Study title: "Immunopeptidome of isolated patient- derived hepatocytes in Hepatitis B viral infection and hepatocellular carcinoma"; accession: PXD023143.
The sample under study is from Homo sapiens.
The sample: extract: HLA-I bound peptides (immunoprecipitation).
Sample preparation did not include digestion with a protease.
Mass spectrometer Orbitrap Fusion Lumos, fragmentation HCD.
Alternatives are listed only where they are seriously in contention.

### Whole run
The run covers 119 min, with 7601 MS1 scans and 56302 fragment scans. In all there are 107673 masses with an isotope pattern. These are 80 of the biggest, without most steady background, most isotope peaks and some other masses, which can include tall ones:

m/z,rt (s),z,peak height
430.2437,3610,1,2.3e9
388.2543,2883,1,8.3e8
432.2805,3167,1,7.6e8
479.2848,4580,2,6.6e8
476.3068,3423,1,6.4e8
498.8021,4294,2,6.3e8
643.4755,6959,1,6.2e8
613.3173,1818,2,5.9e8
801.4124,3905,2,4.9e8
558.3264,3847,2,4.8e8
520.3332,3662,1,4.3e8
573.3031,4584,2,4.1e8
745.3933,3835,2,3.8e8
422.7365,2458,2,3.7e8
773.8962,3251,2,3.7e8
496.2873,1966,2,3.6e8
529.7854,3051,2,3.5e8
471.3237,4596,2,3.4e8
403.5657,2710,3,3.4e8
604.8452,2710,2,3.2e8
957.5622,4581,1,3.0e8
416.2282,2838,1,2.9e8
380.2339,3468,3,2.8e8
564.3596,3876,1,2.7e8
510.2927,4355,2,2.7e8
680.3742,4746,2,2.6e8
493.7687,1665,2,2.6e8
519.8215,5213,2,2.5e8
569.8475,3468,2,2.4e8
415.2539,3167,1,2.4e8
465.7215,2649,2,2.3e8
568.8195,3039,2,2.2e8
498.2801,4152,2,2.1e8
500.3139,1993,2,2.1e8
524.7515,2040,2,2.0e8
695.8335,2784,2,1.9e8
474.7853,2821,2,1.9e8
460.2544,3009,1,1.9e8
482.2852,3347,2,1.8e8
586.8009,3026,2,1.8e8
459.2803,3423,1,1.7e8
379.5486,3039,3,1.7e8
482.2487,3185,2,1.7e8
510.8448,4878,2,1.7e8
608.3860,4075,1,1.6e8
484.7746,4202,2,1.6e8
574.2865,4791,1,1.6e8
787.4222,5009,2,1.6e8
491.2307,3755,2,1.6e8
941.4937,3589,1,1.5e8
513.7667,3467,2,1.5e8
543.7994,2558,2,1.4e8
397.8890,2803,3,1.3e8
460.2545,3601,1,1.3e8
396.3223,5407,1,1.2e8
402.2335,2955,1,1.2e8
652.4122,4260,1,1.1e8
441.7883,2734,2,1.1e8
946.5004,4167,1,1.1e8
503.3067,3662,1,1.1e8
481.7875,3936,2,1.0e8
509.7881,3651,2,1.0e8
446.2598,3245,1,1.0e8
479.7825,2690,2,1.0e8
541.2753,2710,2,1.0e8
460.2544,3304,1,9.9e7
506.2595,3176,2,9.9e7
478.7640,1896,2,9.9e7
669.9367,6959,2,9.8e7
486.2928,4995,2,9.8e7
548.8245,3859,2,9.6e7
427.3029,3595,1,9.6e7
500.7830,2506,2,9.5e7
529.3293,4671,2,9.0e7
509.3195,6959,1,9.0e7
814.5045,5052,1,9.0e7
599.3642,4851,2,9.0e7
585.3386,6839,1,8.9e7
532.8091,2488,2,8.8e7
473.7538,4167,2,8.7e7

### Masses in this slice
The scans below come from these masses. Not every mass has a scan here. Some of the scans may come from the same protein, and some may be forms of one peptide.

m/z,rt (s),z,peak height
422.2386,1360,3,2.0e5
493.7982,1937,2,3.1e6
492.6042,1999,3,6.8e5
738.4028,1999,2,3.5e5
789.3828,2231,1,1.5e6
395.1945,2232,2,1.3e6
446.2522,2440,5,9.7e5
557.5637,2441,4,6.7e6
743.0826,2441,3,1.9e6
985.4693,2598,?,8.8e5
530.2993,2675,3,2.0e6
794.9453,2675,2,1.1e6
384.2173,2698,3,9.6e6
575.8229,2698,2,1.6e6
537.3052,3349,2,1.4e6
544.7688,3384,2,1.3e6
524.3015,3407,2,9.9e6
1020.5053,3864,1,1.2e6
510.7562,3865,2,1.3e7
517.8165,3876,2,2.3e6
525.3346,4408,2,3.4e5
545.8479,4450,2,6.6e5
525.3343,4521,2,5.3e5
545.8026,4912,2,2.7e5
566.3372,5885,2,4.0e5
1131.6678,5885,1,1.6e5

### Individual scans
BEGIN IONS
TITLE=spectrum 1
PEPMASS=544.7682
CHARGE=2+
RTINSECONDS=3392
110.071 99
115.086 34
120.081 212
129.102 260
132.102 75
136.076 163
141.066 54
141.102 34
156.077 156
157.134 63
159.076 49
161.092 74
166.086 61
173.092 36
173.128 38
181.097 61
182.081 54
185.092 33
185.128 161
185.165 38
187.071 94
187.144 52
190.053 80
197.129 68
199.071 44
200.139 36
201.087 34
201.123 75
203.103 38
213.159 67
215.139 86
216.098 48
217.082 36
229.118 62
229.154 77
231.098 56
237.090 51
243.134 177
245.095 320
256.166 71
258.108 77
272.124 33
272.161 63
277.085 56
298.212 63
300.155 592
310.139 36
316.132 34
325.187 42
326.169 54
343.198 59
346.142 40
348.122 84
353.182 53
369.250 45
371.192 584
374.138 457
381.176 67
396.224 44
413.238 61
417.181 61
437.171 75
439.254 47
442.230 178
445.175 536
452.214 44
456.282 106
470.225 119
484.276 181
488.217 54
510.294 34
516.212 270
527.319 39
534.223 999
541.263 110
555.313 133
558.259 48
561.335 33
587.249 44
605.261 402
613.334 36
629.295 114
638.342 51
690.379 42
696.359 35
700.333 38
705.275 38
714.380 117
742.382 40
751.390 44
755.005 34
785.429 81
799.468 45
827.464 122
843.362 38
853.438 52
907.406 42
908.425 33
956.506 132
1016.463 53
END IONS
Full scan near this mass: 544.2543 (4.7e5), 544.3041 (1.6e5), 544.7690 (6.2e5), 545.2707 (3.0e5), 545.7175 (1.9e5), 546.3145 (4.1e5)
Peaks accounted for: 159.076 -> a2, 161.092 -> y2, 187.071 -> b2, 256.166 -> ALA internal, 272.124 -> y3-H2O, 272.161 -> a3, 298.212 -> IAL internal, 300.155 -> b3, 316.132 -> APM(+15.99) internal, 343.198 -> a4, 348.122 -> M(+15.99)EA internal, 353.182 -> b4-H2O, 369.250 -> IALA internal, 371.192 -> b4, 374.138 -> PM(+15.99)E internal, 413.238 -> DIAL internal, 437.171 -> y4, 445.175 -> APM(+15.99)E internal, 456.282 -> a5, 470.225 -> y5-CH4SO, 484.276 -> b5, 516.212 -> y5-H2O, 527.319 -> a6, 534.223 -> y5, 541.263 -> y6-CH4SO, 555.313 -> b6, 587.249 -> y6-H2O, 605.261 -> y6, 700.333 -> y7-H2O
Suggested sequence: ADIALAPM(+15.99)EAA [0.99]
Protein: Solute carrier family 25 member 3 (SLC25A3, Q00325)

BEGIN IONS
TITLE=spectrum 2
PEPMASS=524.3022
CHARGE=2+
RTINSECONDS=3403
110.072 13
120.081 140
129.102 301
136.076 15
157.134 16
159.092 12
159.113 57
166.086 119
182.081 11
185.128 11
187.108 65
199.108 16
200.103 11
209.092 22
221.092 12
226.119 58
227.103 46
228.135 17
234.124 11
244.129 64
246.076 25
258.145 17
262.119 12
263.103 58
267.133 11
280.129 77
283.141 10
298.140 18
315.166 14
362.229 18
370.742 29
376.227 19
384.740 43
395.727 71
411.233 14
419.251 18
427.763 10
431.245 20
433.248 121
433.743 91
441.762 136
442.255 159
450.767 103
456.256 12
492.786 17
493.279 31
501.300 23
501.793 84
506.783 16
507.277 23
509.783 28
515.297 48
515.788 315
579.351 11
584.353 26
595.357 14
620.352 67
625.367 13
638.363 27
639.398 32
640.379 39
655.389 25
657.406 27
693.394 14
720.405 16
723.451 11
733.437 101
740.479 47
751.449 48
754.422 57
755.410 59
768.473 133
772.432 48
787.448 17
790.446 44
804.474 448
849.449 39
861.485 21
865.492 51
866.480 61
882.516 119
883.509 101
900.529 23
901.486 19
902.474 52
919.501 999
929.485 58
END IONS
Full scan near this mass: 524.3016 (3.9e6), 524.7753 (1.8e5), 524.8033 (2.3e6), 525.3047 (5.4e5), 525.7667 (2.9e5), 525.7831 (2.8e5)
Peaks accounted for: 120.081 -> immonium F, 157.134 -> AL-CO internal, 166.086 -> y1, 185.128 -> AL internal, 226.119 -> b2-H2O, 227.103 -> b2-NH3, 228.135 -> LN internal, 244.129 -> b2, 262.119 -> y2-H2O, 263.103 -> y2-NH3, 280.129 -> y2, 298.140 -> b3-NH3, 315.166 -> b3, 376.227 -> b7-NH3²⁺, 384.740 -> b7²⁺, 433.248 -> b8-NH3²⁺, 441.762 -> b8²⁺, 456.256 -> DALR internal, 515.297 -> parent-H2O²⁺, 515.788 -> parent-NH3²⁺, 584.353 -> b5, 620.352 -> y5, 638.363 -> b6-NH3, 655.389 -> b6, 733.437 -> y6, 740.479 -> a7, 751.449 -> b7-NH3, 768.473 -> b7, 787.448 -> y7-NH3, 804.474 -> y7, 865.492 -> b8-NH3, 882.516 -> b8, 901.486 -> y8-H2O, 902.474 -> y8-NH3, 919.501 -> y8
Suggested sequence: KDALRALNF [0.99]
Protein: Germinal-center associated nuclear protein (MCM3AP, O60318)
Probable co-eluting peptide: SVAPNAKITF/2 at m/z 524.30, with 187.108 -> b2, 258.145 -> b3, 267.133 -> y2, 579.351 -> y5, 693.394 -> y6, 790.446 -> y7, 861.485 -> y8

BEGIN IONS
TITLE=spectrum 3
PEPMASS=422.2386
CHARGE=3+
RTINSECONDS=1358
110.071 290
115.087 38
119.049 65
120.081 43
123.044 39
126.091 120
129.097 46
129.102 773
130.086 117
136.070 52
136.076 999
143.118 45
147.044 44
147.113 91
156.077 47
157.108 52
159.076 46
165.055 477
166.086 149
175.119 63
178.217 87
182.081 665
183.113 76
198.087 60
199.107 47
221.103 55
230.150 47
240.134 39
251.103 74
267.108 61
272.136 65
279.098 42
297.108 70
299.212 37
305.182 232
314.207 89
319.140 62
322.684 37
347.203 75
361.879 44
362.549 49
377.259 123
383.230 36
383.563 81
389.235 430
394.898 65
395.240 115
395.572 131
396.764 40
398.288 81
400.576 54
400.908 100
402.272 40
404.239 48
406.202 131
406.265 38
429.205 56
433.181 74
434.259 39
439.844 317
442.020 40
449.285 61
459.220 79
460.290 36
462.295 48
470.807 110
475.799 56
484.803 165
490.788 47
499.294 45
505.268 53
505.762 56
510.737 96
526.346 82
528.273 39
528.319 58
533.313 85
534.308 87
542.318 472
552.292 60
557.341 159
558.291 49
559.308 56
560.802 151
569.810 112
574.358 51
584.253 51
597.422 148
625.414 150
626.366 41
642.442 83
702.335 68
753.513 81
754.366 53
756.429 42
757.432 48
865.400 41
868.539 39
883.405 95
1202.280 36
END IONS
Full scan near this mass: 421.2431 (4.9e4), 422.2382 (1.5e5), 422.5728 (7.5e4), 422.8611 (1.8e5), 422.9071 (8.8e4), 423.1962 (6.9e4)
Peaks accounted for: 136.076 -> immonium Y, 182.081 -> y1, 279.098 -> y2-H2O, 297.108 -> y2, 377.259 -> b6²⁺, 396.764 -> b7-H2O²⁺, 398.288 -> b3, 449.285 -> b8²⁺, 475.799 -> b9-H2O²⁺, 484.803 -> b9²⁺, 526.346 -> b4, 533.313 -> b10-H2O²⁺, 542.318 -> b10²⁺, 597.422 -> a5, 625.414 -> b5, 753.513 -> b6
Suggested sequence: RLKQVKGSADY [0.99]
Protein: Occludin (OCLN, Q16625)
Probable co-eluting peptide: VM(+15.99)HEALHNHY/3 at m/z 422.86, with 319.140 -> y2, 433.181 -> y3, 584.253 -> b5, 754.366 -> y6, 883.405 -> y7

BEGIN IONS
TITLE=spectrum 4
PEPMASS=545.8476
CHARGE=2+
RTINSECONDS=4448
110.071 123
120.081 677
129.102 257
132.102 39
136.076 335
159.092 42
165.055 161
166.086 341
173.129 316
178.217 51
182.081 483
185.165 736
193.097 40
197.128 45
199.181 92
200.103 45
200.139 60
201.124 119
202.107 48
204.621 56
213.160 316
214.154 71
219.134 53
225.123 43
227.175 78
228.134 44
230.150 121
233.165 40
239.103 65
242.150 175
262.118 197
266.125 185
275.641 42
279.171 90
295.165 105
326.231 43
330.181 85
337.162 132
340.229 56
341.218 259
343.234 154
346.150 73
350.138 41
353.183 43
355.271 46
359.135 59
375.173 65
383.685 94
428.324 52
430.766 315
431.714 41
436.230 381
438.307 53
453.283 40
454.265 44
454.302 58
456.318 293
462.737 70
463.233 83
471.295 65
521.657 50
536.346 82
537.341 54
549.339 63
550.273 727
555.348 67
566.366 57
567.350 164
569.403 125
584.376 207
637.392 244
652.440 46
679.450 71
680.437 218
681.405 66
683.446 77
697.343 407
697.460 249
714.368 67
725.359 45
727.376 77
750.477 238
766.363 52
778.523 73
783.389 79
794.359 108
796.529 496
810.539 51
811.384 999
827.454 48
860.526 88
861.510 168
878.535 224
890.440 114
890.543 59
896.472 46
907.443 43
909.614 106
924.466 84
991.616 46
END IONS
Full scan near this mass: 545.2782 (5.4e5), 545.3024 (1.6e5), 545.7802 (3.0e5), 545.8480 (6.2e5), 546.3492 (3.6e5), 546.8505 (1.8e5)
Peaks accounted for: 136.076 -> immonium Y, 182.081 -> y1, 185.165 -> a2, 213.160 -> b2, 295.165 -> y2, 341.218 -> b3, 343.234 -> ITK internal, 355.271 -> KII internal, 430.766 -> y7-H2O²⁺, 454.302 -> b4, 456.318 -> ITKI internal, 471.295 -> QITK internal, 536.346 -> y4, 555.348 -> b5, 637.392 -> y5, 683.446 -> b6, 750.477 -> y6, 778.523 -> b7-H2O, 796.529 -> b7, 860.526 -> y7-H2O, 861.510 -> y7-NH3, 878.535 -> y7, 909.614 -> b8, 991.616 -> y8
Suggested sequence: VLQITKIIY [0.99]
Protein: Mitochondrial outer membrane protein SLC25A46 (SLC25A46, Q96AG3)
Probable co-eluting peptide: HQAVNFNIF/2 at m/z 545.28, with 166.086 -> y1, 266.125 -> b2, 279.171 -> y2, 337.162 -> b3, 436.230 -> b4, 550.273 -> b5, 697.343 -> b6, 811.384 -> b7, 924.466 -> b8

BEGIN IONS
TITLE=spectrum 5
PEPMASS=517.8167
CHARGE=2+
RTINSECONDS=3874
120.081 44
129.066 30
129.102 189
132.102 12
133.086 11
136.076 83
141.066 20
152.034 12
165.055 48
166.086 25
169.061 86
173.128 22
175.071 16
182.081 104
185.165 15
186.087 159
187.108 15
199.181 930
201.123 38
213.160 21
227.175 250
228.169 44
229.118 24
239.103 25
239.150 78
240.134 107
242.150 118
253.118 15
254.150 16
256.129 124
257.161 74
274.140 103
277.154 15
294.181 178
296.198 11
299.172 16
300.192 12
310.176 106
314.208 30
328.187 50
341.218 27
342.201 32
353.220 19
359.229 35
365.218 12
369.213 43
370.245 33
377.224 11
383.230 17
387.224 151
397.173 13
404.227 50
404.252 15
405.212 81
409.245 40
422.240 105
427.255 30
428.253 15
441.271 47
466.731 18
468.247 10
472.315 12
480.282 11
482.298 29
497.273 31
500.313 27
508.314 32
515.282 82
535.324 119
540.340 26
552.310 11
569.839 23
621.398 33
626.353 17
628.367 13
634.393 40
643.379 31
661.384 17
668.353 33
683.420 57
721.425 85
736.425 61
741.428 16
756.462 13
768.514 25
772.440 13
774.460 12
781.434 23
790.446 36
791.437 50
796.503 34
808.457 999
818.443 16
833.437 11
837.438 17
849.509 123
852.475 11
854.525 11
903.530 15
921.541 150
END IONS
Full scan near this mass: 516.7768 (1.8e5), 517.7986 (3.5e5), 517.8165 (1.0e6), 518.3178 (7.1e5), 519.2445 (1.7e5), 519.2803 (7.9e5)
Peaks accounted for: 120.081 -> immonium F, 166.086 -> y1, 173.128 -> IS-CO internal, 175.071 -> SS internal, 185.165 -> VI-CO internal, 187.108 -> SV internal, 199.181 -> a2, 201.123 -> IS internal, 213.160 -> VI internal, 227.175 -> b2, 242.150 -> IQ internal, 256.129 -> SSV-H2O internal, 257.161 -> QK internal, 274.140 -> SSV internal, 277.154 -> y2-NH3, 294.181 -> y2, 296.198 -> b3-H2O, 300.192 -> SVI internal, 314.208 -> b3, 341.218 -> VIQ internal, 370.245 -> IQK internal, 383.230 -> b4-H2O, 387.224 -> ISSV internal, 404.227 -> y3-H2O, 405.212 -> y3-NH3, 422.240 -> y3, 428.253 -> SVIQ internal, 472.315 -> a5, 482.298 -> b5-H2O, 500.313 -> b5, 535.324 -> y4, 634.393 -> y5, 721.425 -> y6, 790.446 -> y7-H2O, 791.437 -> y7-NH3, 808.457 -> y7, 903.530 -> y8-H2O, 921.541 -> y8
Suggested sequence: IISSVIQKF [0.99]
Protein: Mitochondrial outer membrane protein SLC25A46 (SLC25A46, Q96AG3)

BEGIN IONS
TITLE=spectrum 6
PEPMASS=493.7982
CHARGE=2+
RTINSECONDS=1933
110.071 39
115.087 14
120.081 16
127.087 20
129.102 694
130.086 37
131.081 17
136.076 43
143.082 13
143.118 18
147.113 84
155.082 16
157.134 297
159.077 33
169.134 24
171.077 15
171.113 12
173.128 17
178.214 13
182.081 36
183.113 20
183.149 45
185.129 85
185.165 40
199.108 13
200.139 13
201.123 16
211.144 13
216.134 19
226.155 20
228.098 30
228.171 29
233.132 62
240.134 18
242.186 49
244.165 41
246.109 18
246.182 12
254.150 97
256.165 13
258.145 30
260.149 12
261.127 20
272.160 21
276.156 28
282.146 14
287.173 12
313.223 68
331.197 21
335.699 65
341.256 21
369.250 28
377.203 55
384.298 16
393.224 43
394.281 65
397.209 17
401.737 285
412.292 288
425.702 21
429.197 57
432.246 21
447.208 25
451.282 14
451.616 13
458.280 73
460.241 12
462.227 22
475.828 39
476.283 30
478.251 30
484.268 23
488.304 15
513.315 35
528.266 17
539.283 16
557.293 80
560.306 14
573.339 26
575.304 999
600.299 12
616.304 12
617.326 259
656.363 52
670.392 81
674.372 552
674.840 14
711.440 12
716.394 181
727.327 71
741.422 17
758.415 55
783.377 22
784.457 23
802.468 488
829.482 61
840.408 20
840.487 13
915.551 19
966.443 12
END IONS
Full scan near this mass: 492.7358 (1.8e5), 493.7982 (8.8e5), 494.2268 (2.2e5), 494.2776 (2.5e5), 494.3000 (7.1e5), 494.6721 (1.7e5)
Peaks accounted for: 129.102 -> y1-H2O, 130.086 -> y1-NH3, 147.113 -> y1, 157.134 -> a2, 171.113 -> PT-CO internal, 185.129 -> b2, 199.108 -> PT internal, 228.171 -> KV internal, 242.186 -> LK internal, 258.145 -> y2-H2O, 276.156 -> y2, 313.223 -> b3, 341.256 -> LKV internal, 377.203 -> y3, 384.298 -> a4, 393.224 -> y7-NH3²⁺, 394.281 -> b4-H2O, 401.737 -> y7²⁺, 412.292 -> b4, 429.197 -> PTTE internal, 458.280 -> y8²⁺, 460.241 -> y4-H2O, 478.251 -> y4, 557.293 -> y5-H2O, 575.304 -> y5, 656.363 -> y6-H2O, 674.372 -> y6, 711.440 -> b7, 784.457 -> y7-H2O, 802.468 -> y7, 840.487 -> b8, 915.551 -> y8
Suggested sequence: ALKVPTTEK [0.99]
Protein: Eukaryotic translation initiation factor 4 gamma 1 (EIF4G1, Q04637)

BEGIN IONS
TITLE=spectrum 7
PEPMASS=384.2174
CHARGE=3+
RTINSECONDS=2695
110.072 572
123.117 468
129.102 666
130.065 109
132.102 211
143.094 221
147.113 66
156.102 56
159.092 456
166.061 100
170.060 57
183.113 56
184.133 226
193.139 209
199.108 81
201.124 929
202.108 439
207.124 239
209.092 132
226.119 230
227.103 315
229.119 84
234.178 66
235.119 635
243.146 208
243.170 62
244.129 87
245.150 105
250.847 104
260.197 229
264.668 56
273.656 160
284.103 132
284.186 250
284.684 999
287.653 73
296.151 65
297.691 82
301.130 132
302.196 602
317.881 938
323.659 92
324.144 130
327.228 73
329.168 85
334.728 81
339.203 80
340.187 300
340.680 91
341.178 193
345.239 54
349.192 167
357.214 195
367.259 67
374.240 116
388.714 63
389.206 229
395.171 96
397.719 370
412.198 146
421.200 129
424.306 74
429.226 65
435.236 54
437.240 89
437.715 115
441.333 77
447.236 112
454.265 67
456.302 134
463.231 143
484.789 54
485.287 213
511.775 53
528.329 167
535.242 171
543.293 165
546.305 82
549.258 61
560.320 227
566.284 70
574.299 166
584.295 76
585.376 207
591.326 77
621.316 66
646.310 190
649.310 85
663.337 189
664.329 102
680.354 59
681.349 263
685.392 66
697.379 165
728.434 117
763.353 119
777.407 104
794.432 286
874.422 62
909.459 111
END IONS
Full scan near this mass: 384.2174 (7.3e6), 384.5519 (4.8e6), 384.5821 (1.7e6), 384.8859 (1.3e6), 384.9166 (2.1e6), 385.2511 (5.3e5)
Peaks accounted for: 110.072 -> immonium H, 132.102 -> y1, 159.092 -> immonium W, 226.119 -> b2-H2O, 227.103 -> b2-NH3, 243.170 -> y2-NH3, 244.129 -> b2, 260.197 -> y2, 287.653 -> b5-NH3²⁺, 339.203 -> b3-H2O, 340.187 -> b3-NH3, 340.680 -> y5-NH3²⁺, 349.192 -> y5²⁺, 357.214 -> b3, 374.240 -> y3, 389.206 -> b6²⁺, 397.719 -> y6²⁺, 421.200 -> PHW internal, 429.226 -> WNK internal, 437.240 -> b4-NH3, 437.715 -> b7-NH3²⁺, 454.265 -> b4, 463.231 -> DLPH internal, 511.775 -> y8²⁺, 535.242 -> PHWN internal, 543.293 -> y4-NH3, 560.320 -> y4, 566.284 -> HWNK internal, 574.299 -> b5-NH3, 591.326 -> b5, 663.337 -> PHWNK internal, 680.354 -> y5-NH3, 697.379 -> y5, 777.407 -> b6, 794.432 -> y6, 874.422 -> b7-NH3
Suggested sequence: KDLPHWNKL [0.99]
Protein: Ribonucleoside-diphosphate reductase subunit M2 B (RRM2B, Q7LG56)

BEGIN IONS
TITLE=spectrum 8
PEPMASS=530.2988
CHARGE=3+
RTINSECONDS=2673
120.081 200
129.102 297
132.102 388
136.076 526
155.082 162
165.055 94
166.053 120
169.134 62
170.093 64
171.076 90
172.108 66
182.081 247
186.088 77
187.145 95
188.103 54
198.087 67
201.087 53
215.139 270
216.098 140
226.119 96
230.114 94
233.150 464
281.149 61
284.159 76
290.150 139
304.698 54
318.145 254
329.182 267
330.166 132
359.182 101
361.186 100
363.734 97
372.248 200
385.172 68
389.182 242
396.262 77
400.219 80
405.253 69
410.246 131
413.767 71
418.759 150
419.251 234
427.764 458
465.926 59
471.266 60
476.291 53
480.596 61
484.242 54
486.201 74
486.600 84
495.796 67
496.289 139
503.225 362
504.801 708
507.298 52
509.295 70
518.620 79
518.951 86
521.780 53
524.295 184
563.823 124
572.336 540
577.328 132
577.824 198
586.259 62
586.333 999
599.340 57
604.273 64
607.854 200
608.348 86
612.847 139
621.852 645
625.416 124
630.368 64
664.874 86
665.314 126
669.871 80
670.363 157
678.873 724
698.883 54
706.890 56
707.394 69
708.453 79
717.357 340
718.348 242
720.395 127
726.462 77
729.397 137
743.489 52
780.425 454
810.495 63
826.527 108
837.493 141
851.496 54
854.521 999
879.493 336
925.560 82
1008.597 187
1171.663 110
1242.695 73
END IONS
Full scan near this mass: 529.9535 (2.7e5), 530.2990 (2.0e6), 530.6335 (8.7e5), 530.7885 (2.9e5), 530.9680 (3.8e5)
Peaks accounted for: 132.102 -> y1, 136.076 -> immonium Y, 155.082 -> PG internal, 186.088 -> AN internal, 188.103 -> NT-CO internal, 198.087 -> NT-H2O internal, 215.139 -> y2-H2O, 216.098 -> NT internal, 226.119 -> QP internal, 230.114 -> QT internal, 233.150 -> y2, 304.698 -> b5-NH3²⁺, 318.145 -> PGY internal, 329.182 -> y3-H2O, 330.166 -> y3-NH3, 363.734 -> b6²⁺, 389.182 -> PGYA internal, 400.219 -> y4-H2O, 418.759 -> b7-H2O²⁺, 419.251 -> b7-NH3²⁺, 427.764 -> b7²⁺, 476.291 -> b8²⁺, 495.796 -> b9-H2O²⁺, 496.289 -> b9-NH3²⁺, 503.225 -> PGYAN internal, 504.801 -> b9²⁺, 524.295 -> parent-H2O³⁺, 577.328 -> b10-H2O²⁺, 577.824 -> b10-NH3²⁺, 586.333 -> b10²⁺, 604.273 -> PGYANT internal, 612.847 -> b11-H2O²⁺, 621.852 -> b11²⁺, 625.416 -> b5, 669.871 -> b12-H2O²⁺, 670.363 -> b12-NH3²⁺, 678.873 -> b12²⁺, 708.453 -> b6-H2O, 717.357 -> y7-H2O, 718.348 -> y7-NH3, 720.395 -> b13-H2O²⁺, 726.462 -> b6, 729.397 -> b13²⁺, 826.527 -> a7, 837.493 -> b7-NH3, 854.521 -> b7, 1008.597 -> b9, 1171.663 -> b10, 1242.695 -> b11
Suggested sequence: KVRIQTQPGYANTL [0.99]
Protein: Solute carrier family 25 member 3 (SLC25A3, Q00325)

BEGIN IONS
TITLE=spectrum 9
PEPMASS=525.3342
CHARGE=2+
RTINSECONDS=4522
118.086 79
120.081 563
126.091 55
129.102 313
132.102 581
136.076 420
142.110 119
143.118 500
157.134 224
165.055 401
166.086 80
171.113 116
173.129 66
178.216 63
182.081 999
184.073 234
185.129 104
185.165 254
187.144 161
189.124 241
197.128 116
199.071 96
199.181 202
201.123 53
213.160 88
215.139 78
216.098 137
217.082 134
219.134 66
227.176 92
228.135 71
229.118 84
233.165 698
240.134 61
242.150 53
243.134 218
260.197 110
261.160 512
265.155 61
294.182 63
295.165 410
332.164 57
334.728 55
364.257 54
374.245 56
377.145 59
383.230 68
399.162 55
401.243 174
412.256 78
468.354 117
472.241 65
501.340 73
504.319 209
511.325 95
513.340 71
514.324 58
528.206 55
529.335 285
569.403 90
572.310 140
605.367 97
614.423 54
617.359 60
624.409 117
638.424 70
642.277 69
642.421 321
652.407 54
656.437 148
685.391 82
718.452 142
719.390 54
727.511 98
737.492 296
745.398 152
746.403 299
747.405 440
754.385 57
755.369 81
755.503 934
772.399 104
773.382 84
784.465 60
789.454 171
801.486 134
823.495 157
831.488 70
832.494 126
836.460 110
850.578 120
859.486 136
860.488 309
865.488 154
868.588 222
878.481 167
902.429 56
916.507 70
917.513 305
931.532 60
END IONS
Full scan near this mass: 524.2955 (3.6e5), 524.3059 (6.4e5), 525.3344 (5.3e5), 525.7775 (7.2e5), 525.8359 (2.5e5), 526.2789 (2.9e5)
Peaks accounted for: 136.076 -> immonium Y, 182.081 -> y1, 199.181 -> a2, 227.176 -> b2, 295.165 -> y2, 401.243 -> ITSV internal, 468.354 -> b4, 569.403 -> b5, 638.424 -> b6-H2O, 656.437 -> b6, 727.511 -> a7, 737.492 -> b7-H2O, 755.503 -> b7, 823.495 -> y7, 850.578 -> b8-H2O, 868.588 -> b8
Suggested sequence: LLKITSVLY [0.95]
Protein: Clusterin-associated protein 1 (CLUAP1, Q96AJ1)

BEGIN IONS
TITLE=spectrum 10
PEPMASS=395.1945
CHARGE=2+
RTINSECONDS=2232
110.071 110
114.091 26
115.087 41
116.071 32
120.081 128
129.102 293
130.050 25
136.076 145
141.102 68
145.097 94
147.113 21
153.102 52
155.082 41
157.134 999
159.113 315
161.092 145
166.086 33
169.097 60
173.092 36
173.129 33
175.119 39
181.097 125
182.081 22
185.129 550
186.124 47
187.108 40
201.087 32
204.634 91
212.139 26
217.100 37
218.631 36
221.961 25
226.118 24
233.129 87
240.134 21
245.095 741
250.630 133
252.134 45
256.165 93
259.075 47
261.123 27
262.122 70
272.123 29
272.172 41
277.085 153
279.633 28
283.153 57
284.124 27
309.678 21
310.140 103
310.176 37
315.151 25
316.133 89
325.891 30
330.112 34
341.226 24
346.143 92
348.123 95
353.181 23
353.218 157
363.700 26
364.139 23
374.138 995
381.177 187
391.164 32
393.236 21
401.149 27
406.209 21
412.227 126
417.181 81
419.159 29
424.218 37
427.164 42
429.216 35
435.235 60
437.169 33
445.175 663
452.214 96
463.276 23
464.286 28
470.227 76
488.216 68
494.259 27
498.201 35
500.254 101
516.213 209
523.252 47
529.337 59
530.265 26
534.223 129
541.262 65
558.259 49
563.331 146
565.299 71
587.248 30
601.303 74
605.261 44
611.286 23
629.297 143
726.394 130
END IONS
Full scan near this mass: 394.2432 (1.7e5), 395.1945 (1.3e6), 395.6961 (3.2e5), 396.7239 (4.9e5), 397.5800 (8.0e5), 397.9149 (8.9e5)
Compared with scan 1, the neutral mass is about 299.15 Da lighter. Shared peaks include scan 1's y2, y4, y5 and y6. Moved by the same mass: scan 1's b5 to 185.129 (b2 here), b6 to 256.165 (b3 here).
Peaks accounted for: 157.134 -> a2, 161.092 -> y2, 185.129 -> b2, 256.165 -> b3, 272.123 -> y3-H2O, 316.133 -> APM(+15.99) internal, 330.112 -> M(+15.99)EA-H2O internal, 348.123 -> M(+15.99)EA internal, 353.218 -> b4, 374.138 -> PM(+15.99)E internal, 419.159 -> y4-H2O, 429.216 -> LAPM(+15.99) internal, 437.169 -> y4, 445.175 -> APM(+15.99)E internal, 470.227 -> y5-CH4SO, 500.254 -> b5, 516.213 -> y5-H2O, 534.223 -> y5, 541.262 -> y6-CH4SO, 565.299 -> b6-CH4SO, 587.248 -> y6-H2O, 601.303 -> a6, 605.261 -> y6, 611.286 -> b6-H2O, 629.297 -> b6
Suggested sequence: ALAPM(+15.99)EAA [0.99]
Protein: Solute carrier family 25 member 3 (SLC25A3, Q00325)

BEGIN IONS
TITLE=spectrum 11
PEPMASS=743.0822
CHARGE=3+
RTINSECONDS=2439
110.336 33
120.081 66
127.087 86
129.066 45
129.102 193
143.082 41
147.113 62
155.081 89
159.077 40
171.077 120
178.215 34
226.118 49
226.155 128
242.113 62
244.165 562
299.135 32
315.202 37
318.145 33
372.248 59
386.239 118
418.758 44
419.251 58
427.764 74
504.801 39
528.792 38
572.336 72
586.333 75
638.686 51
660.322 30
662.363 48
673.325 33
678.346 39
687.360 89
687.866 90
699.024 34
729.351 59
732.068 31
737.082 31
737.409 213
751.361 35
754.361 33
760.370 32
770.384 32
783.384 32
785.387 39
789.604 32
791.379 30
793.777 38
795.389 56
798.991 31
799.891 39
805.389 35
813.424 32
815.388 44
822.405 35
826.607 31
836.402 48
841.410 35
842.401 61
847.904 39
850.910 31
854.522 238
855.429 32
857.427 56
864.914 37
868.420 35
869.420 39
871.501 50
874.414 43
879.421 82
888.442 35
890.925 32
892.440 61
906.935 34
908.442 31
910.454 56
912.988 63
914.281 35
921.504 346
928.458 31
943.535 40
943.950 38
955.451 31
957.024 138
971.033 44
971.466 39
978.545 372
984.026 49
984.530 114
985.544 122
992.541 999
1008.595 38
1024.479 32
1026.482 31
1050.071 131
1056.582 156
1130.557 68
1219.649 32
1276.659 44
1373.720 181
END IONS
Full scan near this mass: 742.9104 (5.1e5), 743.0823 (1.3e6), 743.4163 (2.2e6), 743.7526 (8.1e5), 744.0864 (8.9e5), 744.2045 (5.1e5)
Against scan 8, the neutral mass is about 638.35 Da heavier. Recurring here: that scan's b7, b7²⁺, b9, b9²⁺ and b10²⁺. Moved by the same mass: that scan's y2 to 871.501 (y8 here).
Peaks accounted for: 127.087 -> PG-CO internal, 129.102 -> y1-H2O, 143.082 -> AA internal, 147.113 -> y1, 155.081 -> PG internal, 226.118 -> QP internal, 226.155 -> y2-H2O, 244.165 -> y2, 315.202 -> y3, 318.145 -> PGY internal, 386.239 -> y4, 418.758 -> b7-H2O²⁺, 419.251 -> b7-NH3²⁺, 427.764 -> b7²⁺, 504.801 -> b9²⁺, 528.792 -> y10²⁺, 586.333 -> b10²⁺, 687.360 -> y13²⁺, 687.866 -> y13²⁺ iso1, 737.082 -> parent-H2O³⁺, 737.409 -> parent-NH3³⁺, 854.522 -> b7, 857.427 -> y16-NH3²⁺, 871.501 -> y8, 912.988 -> b16-NH3²⁺, 921.504 -> b16²⁺, 957.024 -> b17²⁺, 984.026 -> b18-NH3²⁺, 984.530 -> b18-NH3²⁺ iso1, 985.544 -> y9, 992.541 -> b18²⁺, 1008.595 -> b9, 1050.071 -> y19²⁺, 1056.582 -> y10, 1219.649 -> y11, 1276.659 -> y12, 1373.720 -> y13
Suggested sequence: KVRIQTQPGYANTLRDAAPK [0.99]
Protein: Solute carrier family 25 member 3 (SLC25A3, Q00325)

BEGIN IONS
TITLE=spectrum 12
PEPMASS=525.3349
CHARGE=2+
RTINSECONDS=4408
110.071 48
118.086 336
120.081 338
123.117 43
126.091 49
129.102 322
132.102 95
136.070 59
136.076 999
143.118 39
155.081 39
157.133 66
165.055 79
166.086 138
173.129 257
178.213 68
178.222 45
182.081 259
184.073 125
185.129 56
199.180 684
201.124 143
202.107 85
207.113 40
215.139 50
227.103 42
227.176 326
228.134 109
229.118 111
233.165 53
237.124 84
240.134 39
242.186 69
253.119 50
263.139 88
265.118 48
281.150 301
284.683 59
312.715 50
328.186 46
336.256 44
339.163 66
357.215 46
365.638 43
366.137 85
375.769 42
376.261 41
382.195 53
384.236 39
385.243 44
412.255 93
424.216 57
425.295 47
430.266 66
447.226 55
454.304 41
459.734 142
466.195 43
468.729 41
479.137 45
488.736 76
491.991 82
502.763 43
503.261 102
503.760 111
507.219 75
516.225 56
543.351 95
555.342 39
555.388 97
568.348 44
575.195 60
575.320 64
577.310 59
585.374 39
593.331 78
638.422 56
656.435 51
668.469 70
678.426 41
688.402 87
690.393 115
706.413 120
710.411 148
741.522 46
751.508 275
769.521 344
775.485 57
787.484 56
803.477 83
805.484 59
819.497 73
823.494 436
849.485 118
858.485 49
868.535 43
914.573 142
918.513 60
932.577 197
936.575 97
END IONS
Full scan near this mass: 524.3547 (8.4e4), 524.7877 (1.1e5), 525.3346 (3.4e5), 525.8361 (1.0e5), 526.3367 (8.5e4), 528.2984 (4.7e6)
Peaks accounted for: 118.086 -> y1, 136.076 -> immonium Y, 173.129 -> SL-CO internal, 199.180 -> a2, 201.124 -> SL internal, 215.139 -> LT internal, 227.176 -> b2, 237.124 -> TY-CO internal, 242.186 -> LK internal, 263.139 -> y2-H2O, 265.118 -> TY internal, 281.150 -> y2, 376.261 -> b7-H2O²⁺, 382.195 -> y3, 412.255 -> y7²⁺, 430.266 -> KSLT internal, 555.388 -> b5, 668.469 -> b6, 710.411 -> y6, 741.522 -> a7, 751.508 -> b7-H2O, 769.521 -> b7, 805.484 -> y7-H2O, 823.494 -> y7, 914.573 -> b8-H2O, 932.577 -> b8, 936.575 -> y8
Suggested sequence: LLLKSLTYV [0.99]
Protein: Mitochondrial outer membrane protein SLC25A46 (SLC25A46, Q96AG3)

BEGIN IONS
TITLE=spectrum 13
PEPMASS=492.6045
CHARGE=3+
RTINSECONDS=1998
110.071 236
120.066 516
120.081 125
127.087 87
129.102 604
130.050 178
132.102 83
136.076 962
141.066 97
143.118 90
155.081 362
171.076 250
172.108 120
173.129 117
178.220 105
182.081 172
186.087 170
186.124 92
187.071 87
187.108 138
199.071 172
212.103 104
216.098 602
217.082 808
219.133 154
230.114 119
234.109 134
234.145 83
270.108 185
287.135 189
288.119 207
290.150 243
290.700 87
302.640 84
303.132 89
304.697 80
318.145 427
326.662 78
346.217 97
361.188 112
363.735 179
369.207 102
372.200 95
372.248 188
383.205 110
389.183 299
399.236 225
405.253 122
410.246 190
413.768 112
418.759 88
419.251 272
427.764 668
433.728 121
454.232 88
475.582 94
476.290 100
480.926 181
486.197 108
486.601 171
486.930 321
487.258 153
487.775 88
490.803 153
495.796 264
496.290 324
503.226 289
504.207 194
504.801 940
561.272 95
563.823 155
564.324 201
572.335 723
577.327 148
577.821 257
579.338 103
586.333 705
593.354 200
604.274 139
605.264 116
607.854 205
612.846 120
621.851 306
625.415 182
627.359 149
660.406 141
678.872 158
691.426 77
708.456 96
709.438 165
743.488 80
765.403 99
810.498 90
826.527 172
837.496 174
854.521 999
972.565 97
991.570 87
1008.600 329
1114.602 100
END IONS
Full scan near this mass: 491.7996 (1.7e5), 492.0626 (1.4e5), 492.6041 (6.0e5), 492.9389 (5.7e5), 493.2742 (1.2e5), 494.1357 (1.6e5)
Relative to scan 8, the neutral mass is about 113.08 Da lighter. Shared peaks include scan 8's b7, b7²⁺, b8²⁺, b9, b9²⁺, b10²⁺, b11²⁺ and b12²⁺. Shifted by that mass: that scan's y2 to 120.066 (y1 here).
Peaks accounted for: 120.066 -> y1, 127.087 -> PG-CO internal, 136.076 -> immonium Y, 155.081 -> PG internal, 186.087 -> AN internal, 212.103 -> QT-H2O internal, 216.098 -> y2-H2O, 217.082 -> y2-NH3, 230.114 -> QT internal, 234.109 -> y2, 287.135 -> y3-H2O, 288.119 -> y3-NH3, 304.697 -> b5-NH3²⁺, 318.145 -> PGY internal, 363.735 -> b6²⁺, 389.183 -> PGYA internal, 418.759 -> b7-H2O²⁺, 419.251 -> b7-NH3²⁺, 427.764 -> b7²⁺, 476.290 -> b8²⁺, 486.601 -> parent-H2O³⁺, 486.930 -> parent-NH3³⁺, 495.796 -> b9-H2O²⁺, 496.290 -> b9-NH3²⁺, 503.226 -> PGYAN internal, 504.801 -> b9²⁺, 577.327 -> b10-H2O²⁺, 577.821 -> b10-NH3²⁺, 586.333 -> b10²⁺, 604.274 -> y6-H2O, 612.846 -> b11-H2O²⁺, 621.851 -> b11²⁺, 625.415 -> b5, 678.872 -> b12²⁺, 708.456 -> b6-H2O, 709.438 -> b6-NH3, 826.527 -> a7, 837.496 -> b7-NH3, 854.521 -> b7, 991.570 -> b9-NH3, 1008.600 -> b9
Suggested sequence: KVRIQTQPGYANT [0.99]
Protein: Solute carrier family 25 member 3 (SLC25A3, Q00325)

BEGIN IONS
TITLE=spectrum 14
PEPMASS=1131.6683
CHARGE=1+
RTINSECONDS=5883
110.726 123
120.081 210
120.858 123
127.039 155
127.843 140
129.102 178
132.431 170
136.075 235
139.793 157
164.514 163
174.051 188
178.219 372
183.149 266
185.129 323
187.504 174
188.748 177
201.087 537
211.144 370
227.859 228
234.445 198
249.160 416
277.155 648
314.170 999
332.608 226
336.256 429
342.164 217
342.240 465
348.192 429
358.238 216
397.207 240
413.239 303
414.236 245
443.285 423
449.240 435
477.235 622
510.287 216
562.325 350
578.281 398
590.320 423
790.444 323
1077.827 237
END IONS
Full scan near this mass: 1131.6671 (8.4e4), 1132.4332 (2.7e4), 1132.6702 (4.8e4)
Peaks accounted for: 136.075 -> immonium Y, 249.160 -> a2, 277.155 -> b2, 314.170 -> LAE internal, 342.240 -> y3, 348.192 -> b3, 413.239 -> AELV internal, 443.285 -> y4, 449.240 -> a4, 477.235 -> b4, 562.325 -> a5, 590.320 -> b5
Suggested sequence: YLAELVTPIL [0.99]
Protein: Eukaryotic translation initiation factor 4 gamma 1 (EIF4G1, Q04637)

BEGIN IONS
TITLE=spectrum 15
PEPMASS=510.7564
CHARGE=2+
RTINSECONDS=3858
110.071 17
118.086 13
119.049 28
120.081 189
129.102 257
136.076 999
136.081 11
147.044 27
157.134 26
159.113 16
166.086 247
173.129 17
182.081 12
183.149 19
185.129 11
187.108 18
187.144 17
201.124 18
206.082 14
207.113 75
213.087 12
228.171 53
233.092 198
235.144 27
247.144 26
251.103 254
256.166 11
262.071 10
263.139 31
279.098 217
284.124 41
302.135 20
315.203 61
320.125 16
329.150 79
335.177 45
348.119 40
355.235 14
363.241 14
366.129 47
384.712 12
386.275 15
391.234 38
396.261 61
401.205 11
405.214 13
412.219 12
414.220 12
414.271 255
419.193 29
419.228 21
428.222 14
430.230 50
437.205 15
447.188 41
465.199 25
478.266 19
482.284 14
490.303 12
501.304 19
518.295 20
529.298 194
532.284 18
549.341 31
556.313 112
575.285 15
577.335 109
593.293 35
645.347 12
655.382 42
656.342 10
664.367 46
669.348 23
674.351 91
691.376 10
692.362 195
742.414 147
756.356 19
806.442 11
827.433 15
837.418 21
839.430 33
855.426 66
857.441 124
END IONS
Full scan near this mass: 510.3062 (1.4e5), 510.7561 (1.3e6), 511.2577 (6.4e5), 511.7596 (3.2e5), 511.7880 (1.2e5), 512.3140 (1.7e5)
Peaks accounted for: 120.081 -> immonium F, 136.076 -> immonium Y, 159.113 -> SV-CO internal, 166.086 -> y1, 187.108 -> SV internal, 228.171 -> VK internal, 235.144 -> VY-CO internal, 251.103 -> a2, 263.139 -> VY internal, 279.098 -> b2, 284.124 -> DSV-H2O internal, 302.135 -> DSV internal, 315.203 -> SVK internal, 329.150 -> y2, 348.119 -> b3-H2O, 366.129 -> b3, 391.234 -> KVY internal, 414.271 -> SVKV internal, 428.222 -> y3, 430.230 -> DSVK internal, 437.205 -> a4, 447.188 -> b4-H2O, 465.199 -> b4, 490.303 -> VKVY internal, 556.313 -> y4, 575.285 -> b5-H2O, 593.293 -> b5, 655.382 -> y5, 664.367 -> a6, 674.351 -> b6-H2O, 692.362 -> b6, 742.414 -> y6, 827.433 -> a7, 837.418 -> b7-H2O, 839.430 -> y7-H2O, 855.426 -> b7, 857.441 -> y7
Suggested sequence: YDSVKVYF [0.99]
Protein: Solute carrier family 25 member 3 (SLC25A3, Q00325)

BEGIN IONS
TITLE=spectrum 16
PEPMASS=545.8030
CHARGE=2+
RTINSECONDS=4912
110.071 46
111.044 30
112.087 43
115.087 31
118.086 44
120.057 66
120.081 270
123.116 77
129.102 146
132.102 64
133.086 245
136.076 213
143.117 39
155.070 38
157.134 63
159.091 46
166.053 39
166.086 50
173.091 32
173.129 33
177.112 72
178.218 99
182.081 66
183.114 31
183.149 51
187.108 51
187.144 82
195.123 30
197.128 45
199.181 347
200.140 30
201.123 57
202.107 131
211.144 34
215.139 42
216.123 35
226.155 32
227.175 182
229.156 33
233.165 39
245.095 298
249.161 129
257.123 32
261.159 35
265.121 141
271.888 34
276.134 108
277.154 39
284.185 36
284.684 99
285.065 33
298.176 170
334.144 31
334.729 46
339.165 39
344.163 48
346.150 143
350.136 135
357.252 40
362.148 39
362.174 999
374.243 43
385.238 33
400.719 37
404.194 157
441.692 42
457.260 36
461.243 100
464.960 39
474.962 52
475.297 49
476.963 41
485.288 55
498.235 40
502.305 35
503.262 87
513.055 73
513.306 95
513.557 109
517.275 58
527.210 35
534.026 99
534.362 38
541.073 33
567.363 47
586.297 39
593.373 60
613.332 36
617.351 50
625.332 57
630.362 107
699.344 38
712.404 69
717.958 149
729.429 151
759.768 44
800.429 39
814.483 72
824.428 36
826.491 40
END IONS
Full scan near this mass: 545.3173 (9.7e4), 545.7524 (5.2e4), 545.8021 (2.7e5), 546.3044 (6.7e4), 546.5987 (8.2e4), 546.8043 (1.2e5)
Peaks accounted for: 118.086 -> y1, 120.081 -> immonium F, 199.181 -> a2, 201.123 -> y2-CH4SO, 227.175 -> b2, 265.121 -> y2, 298.176 -> y3-CH4SO, 344.163 -> y3-H2O, 362.174 -> y3, 374.243 -> b3, 404.194 -> FQQ internal, 461.243 -> y4, 502.305 -> b4, 503.262 -> FQQV internal, 517.275 -> LFQQ internal, 613.332 -> b5-NH3, 630.362 -> b5, 712.404 -> b6-NH3, 729.429 -> b6, 800.429 -> y7-CH4SO
Suggested sequence: LLFQQVPM(+15.99)V [0.99]
Protein: Glutathione S-transferase A5 (GSTA5, Q7RTV2) (or a close relative)

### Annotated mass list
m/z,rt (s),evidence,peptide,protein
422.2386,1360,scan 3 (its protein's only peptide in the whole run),RLKQVKGSADY,OCLN (rests on one peptide)
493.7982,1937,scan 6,ALKVPTTEK,EIF4G1
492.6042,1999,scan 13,KVRIQTQPGYANT,SLC25A3
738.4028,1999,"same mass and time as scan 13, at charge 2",KVRIQTQPGYANT,SLC25A3
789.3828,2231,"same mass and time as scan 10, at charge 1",ALAPM(+15.99)EAA,SLC25A3
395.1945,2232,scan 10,ALAPM(+15.99)EAA,SLC25A3
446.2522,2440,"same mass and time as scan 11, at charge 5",KVRIQTQPGYANTLRDAAPK,SLC25A3
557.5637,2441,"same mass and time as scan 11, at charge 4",KVRIQTQPGYANTLRDAAPK,SLC25A3
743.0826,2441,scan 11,KVRIQTQPGYANTLRDAAPK,SLC25A3
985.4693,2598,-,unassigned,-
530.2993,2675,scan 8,KVRIQTQPGYANTL,SLC25A3
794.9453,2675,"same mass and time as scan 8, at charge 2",KVRIQTQPGYANTL,SLC25A3
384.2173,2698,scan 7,KDLPHWNKL,RRM2B
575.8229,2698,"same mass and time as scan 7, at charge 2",KDLPHWNKL,RRM2B
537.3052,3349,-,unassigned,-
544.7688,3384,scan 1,ADIALAPM(+15.99)EAA,SLC25A3
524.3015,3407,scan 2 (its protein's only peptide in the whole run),KDALRALNF,MCM3AP (rests on one peptide)
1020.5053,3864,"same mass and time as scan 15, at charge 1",YDSVKVYF,SLC25A3
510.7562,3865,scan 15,YDSVKVYF,SLC25A3
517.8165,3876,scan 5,IISSVIQKF,SLC25A46
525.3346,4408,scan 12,LLLKSLTYV,SLC25A46
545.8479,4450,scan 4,VLQITKIIY,SLC25A46
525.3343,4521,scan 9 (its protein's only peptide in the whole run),LLKITSVLY,CLUAP1 (rests on one peptide)
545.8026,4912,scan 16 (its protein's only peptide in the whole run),LLFQQVPM(+15.99)V,GSTA5 (or a close relative) (rests on one peptide)
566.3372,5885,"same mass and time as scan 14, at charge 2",YLAELVTPIL,EIF4G1
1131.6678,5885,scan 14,YLAELVTPIL,EIF4G1

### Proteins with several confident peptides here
- Scans 1, 8, 10, 11, 13 and 15: 6 peptides of Solute carrier family 25 member 3 (SLC25A3, Q00325). These scans cover residues 176-206 and 333-340 of its 362 residues.
- Scans 4, 5 and 12: 3 peptides of Mitochondrial outer membrane protein SLC25A46 (SLC25A46, Q96AG3). These scans cover residues 203-211, 277-285 and 402-410 of its 418 residues.
- Scans 6 and 14: 2 peptides of Eukaryotic translation initiation factor 4 gamma 1 (EIF4G1, Q04637). These scans cover residues 824-832 and 1339-1348 of its 1599 residues.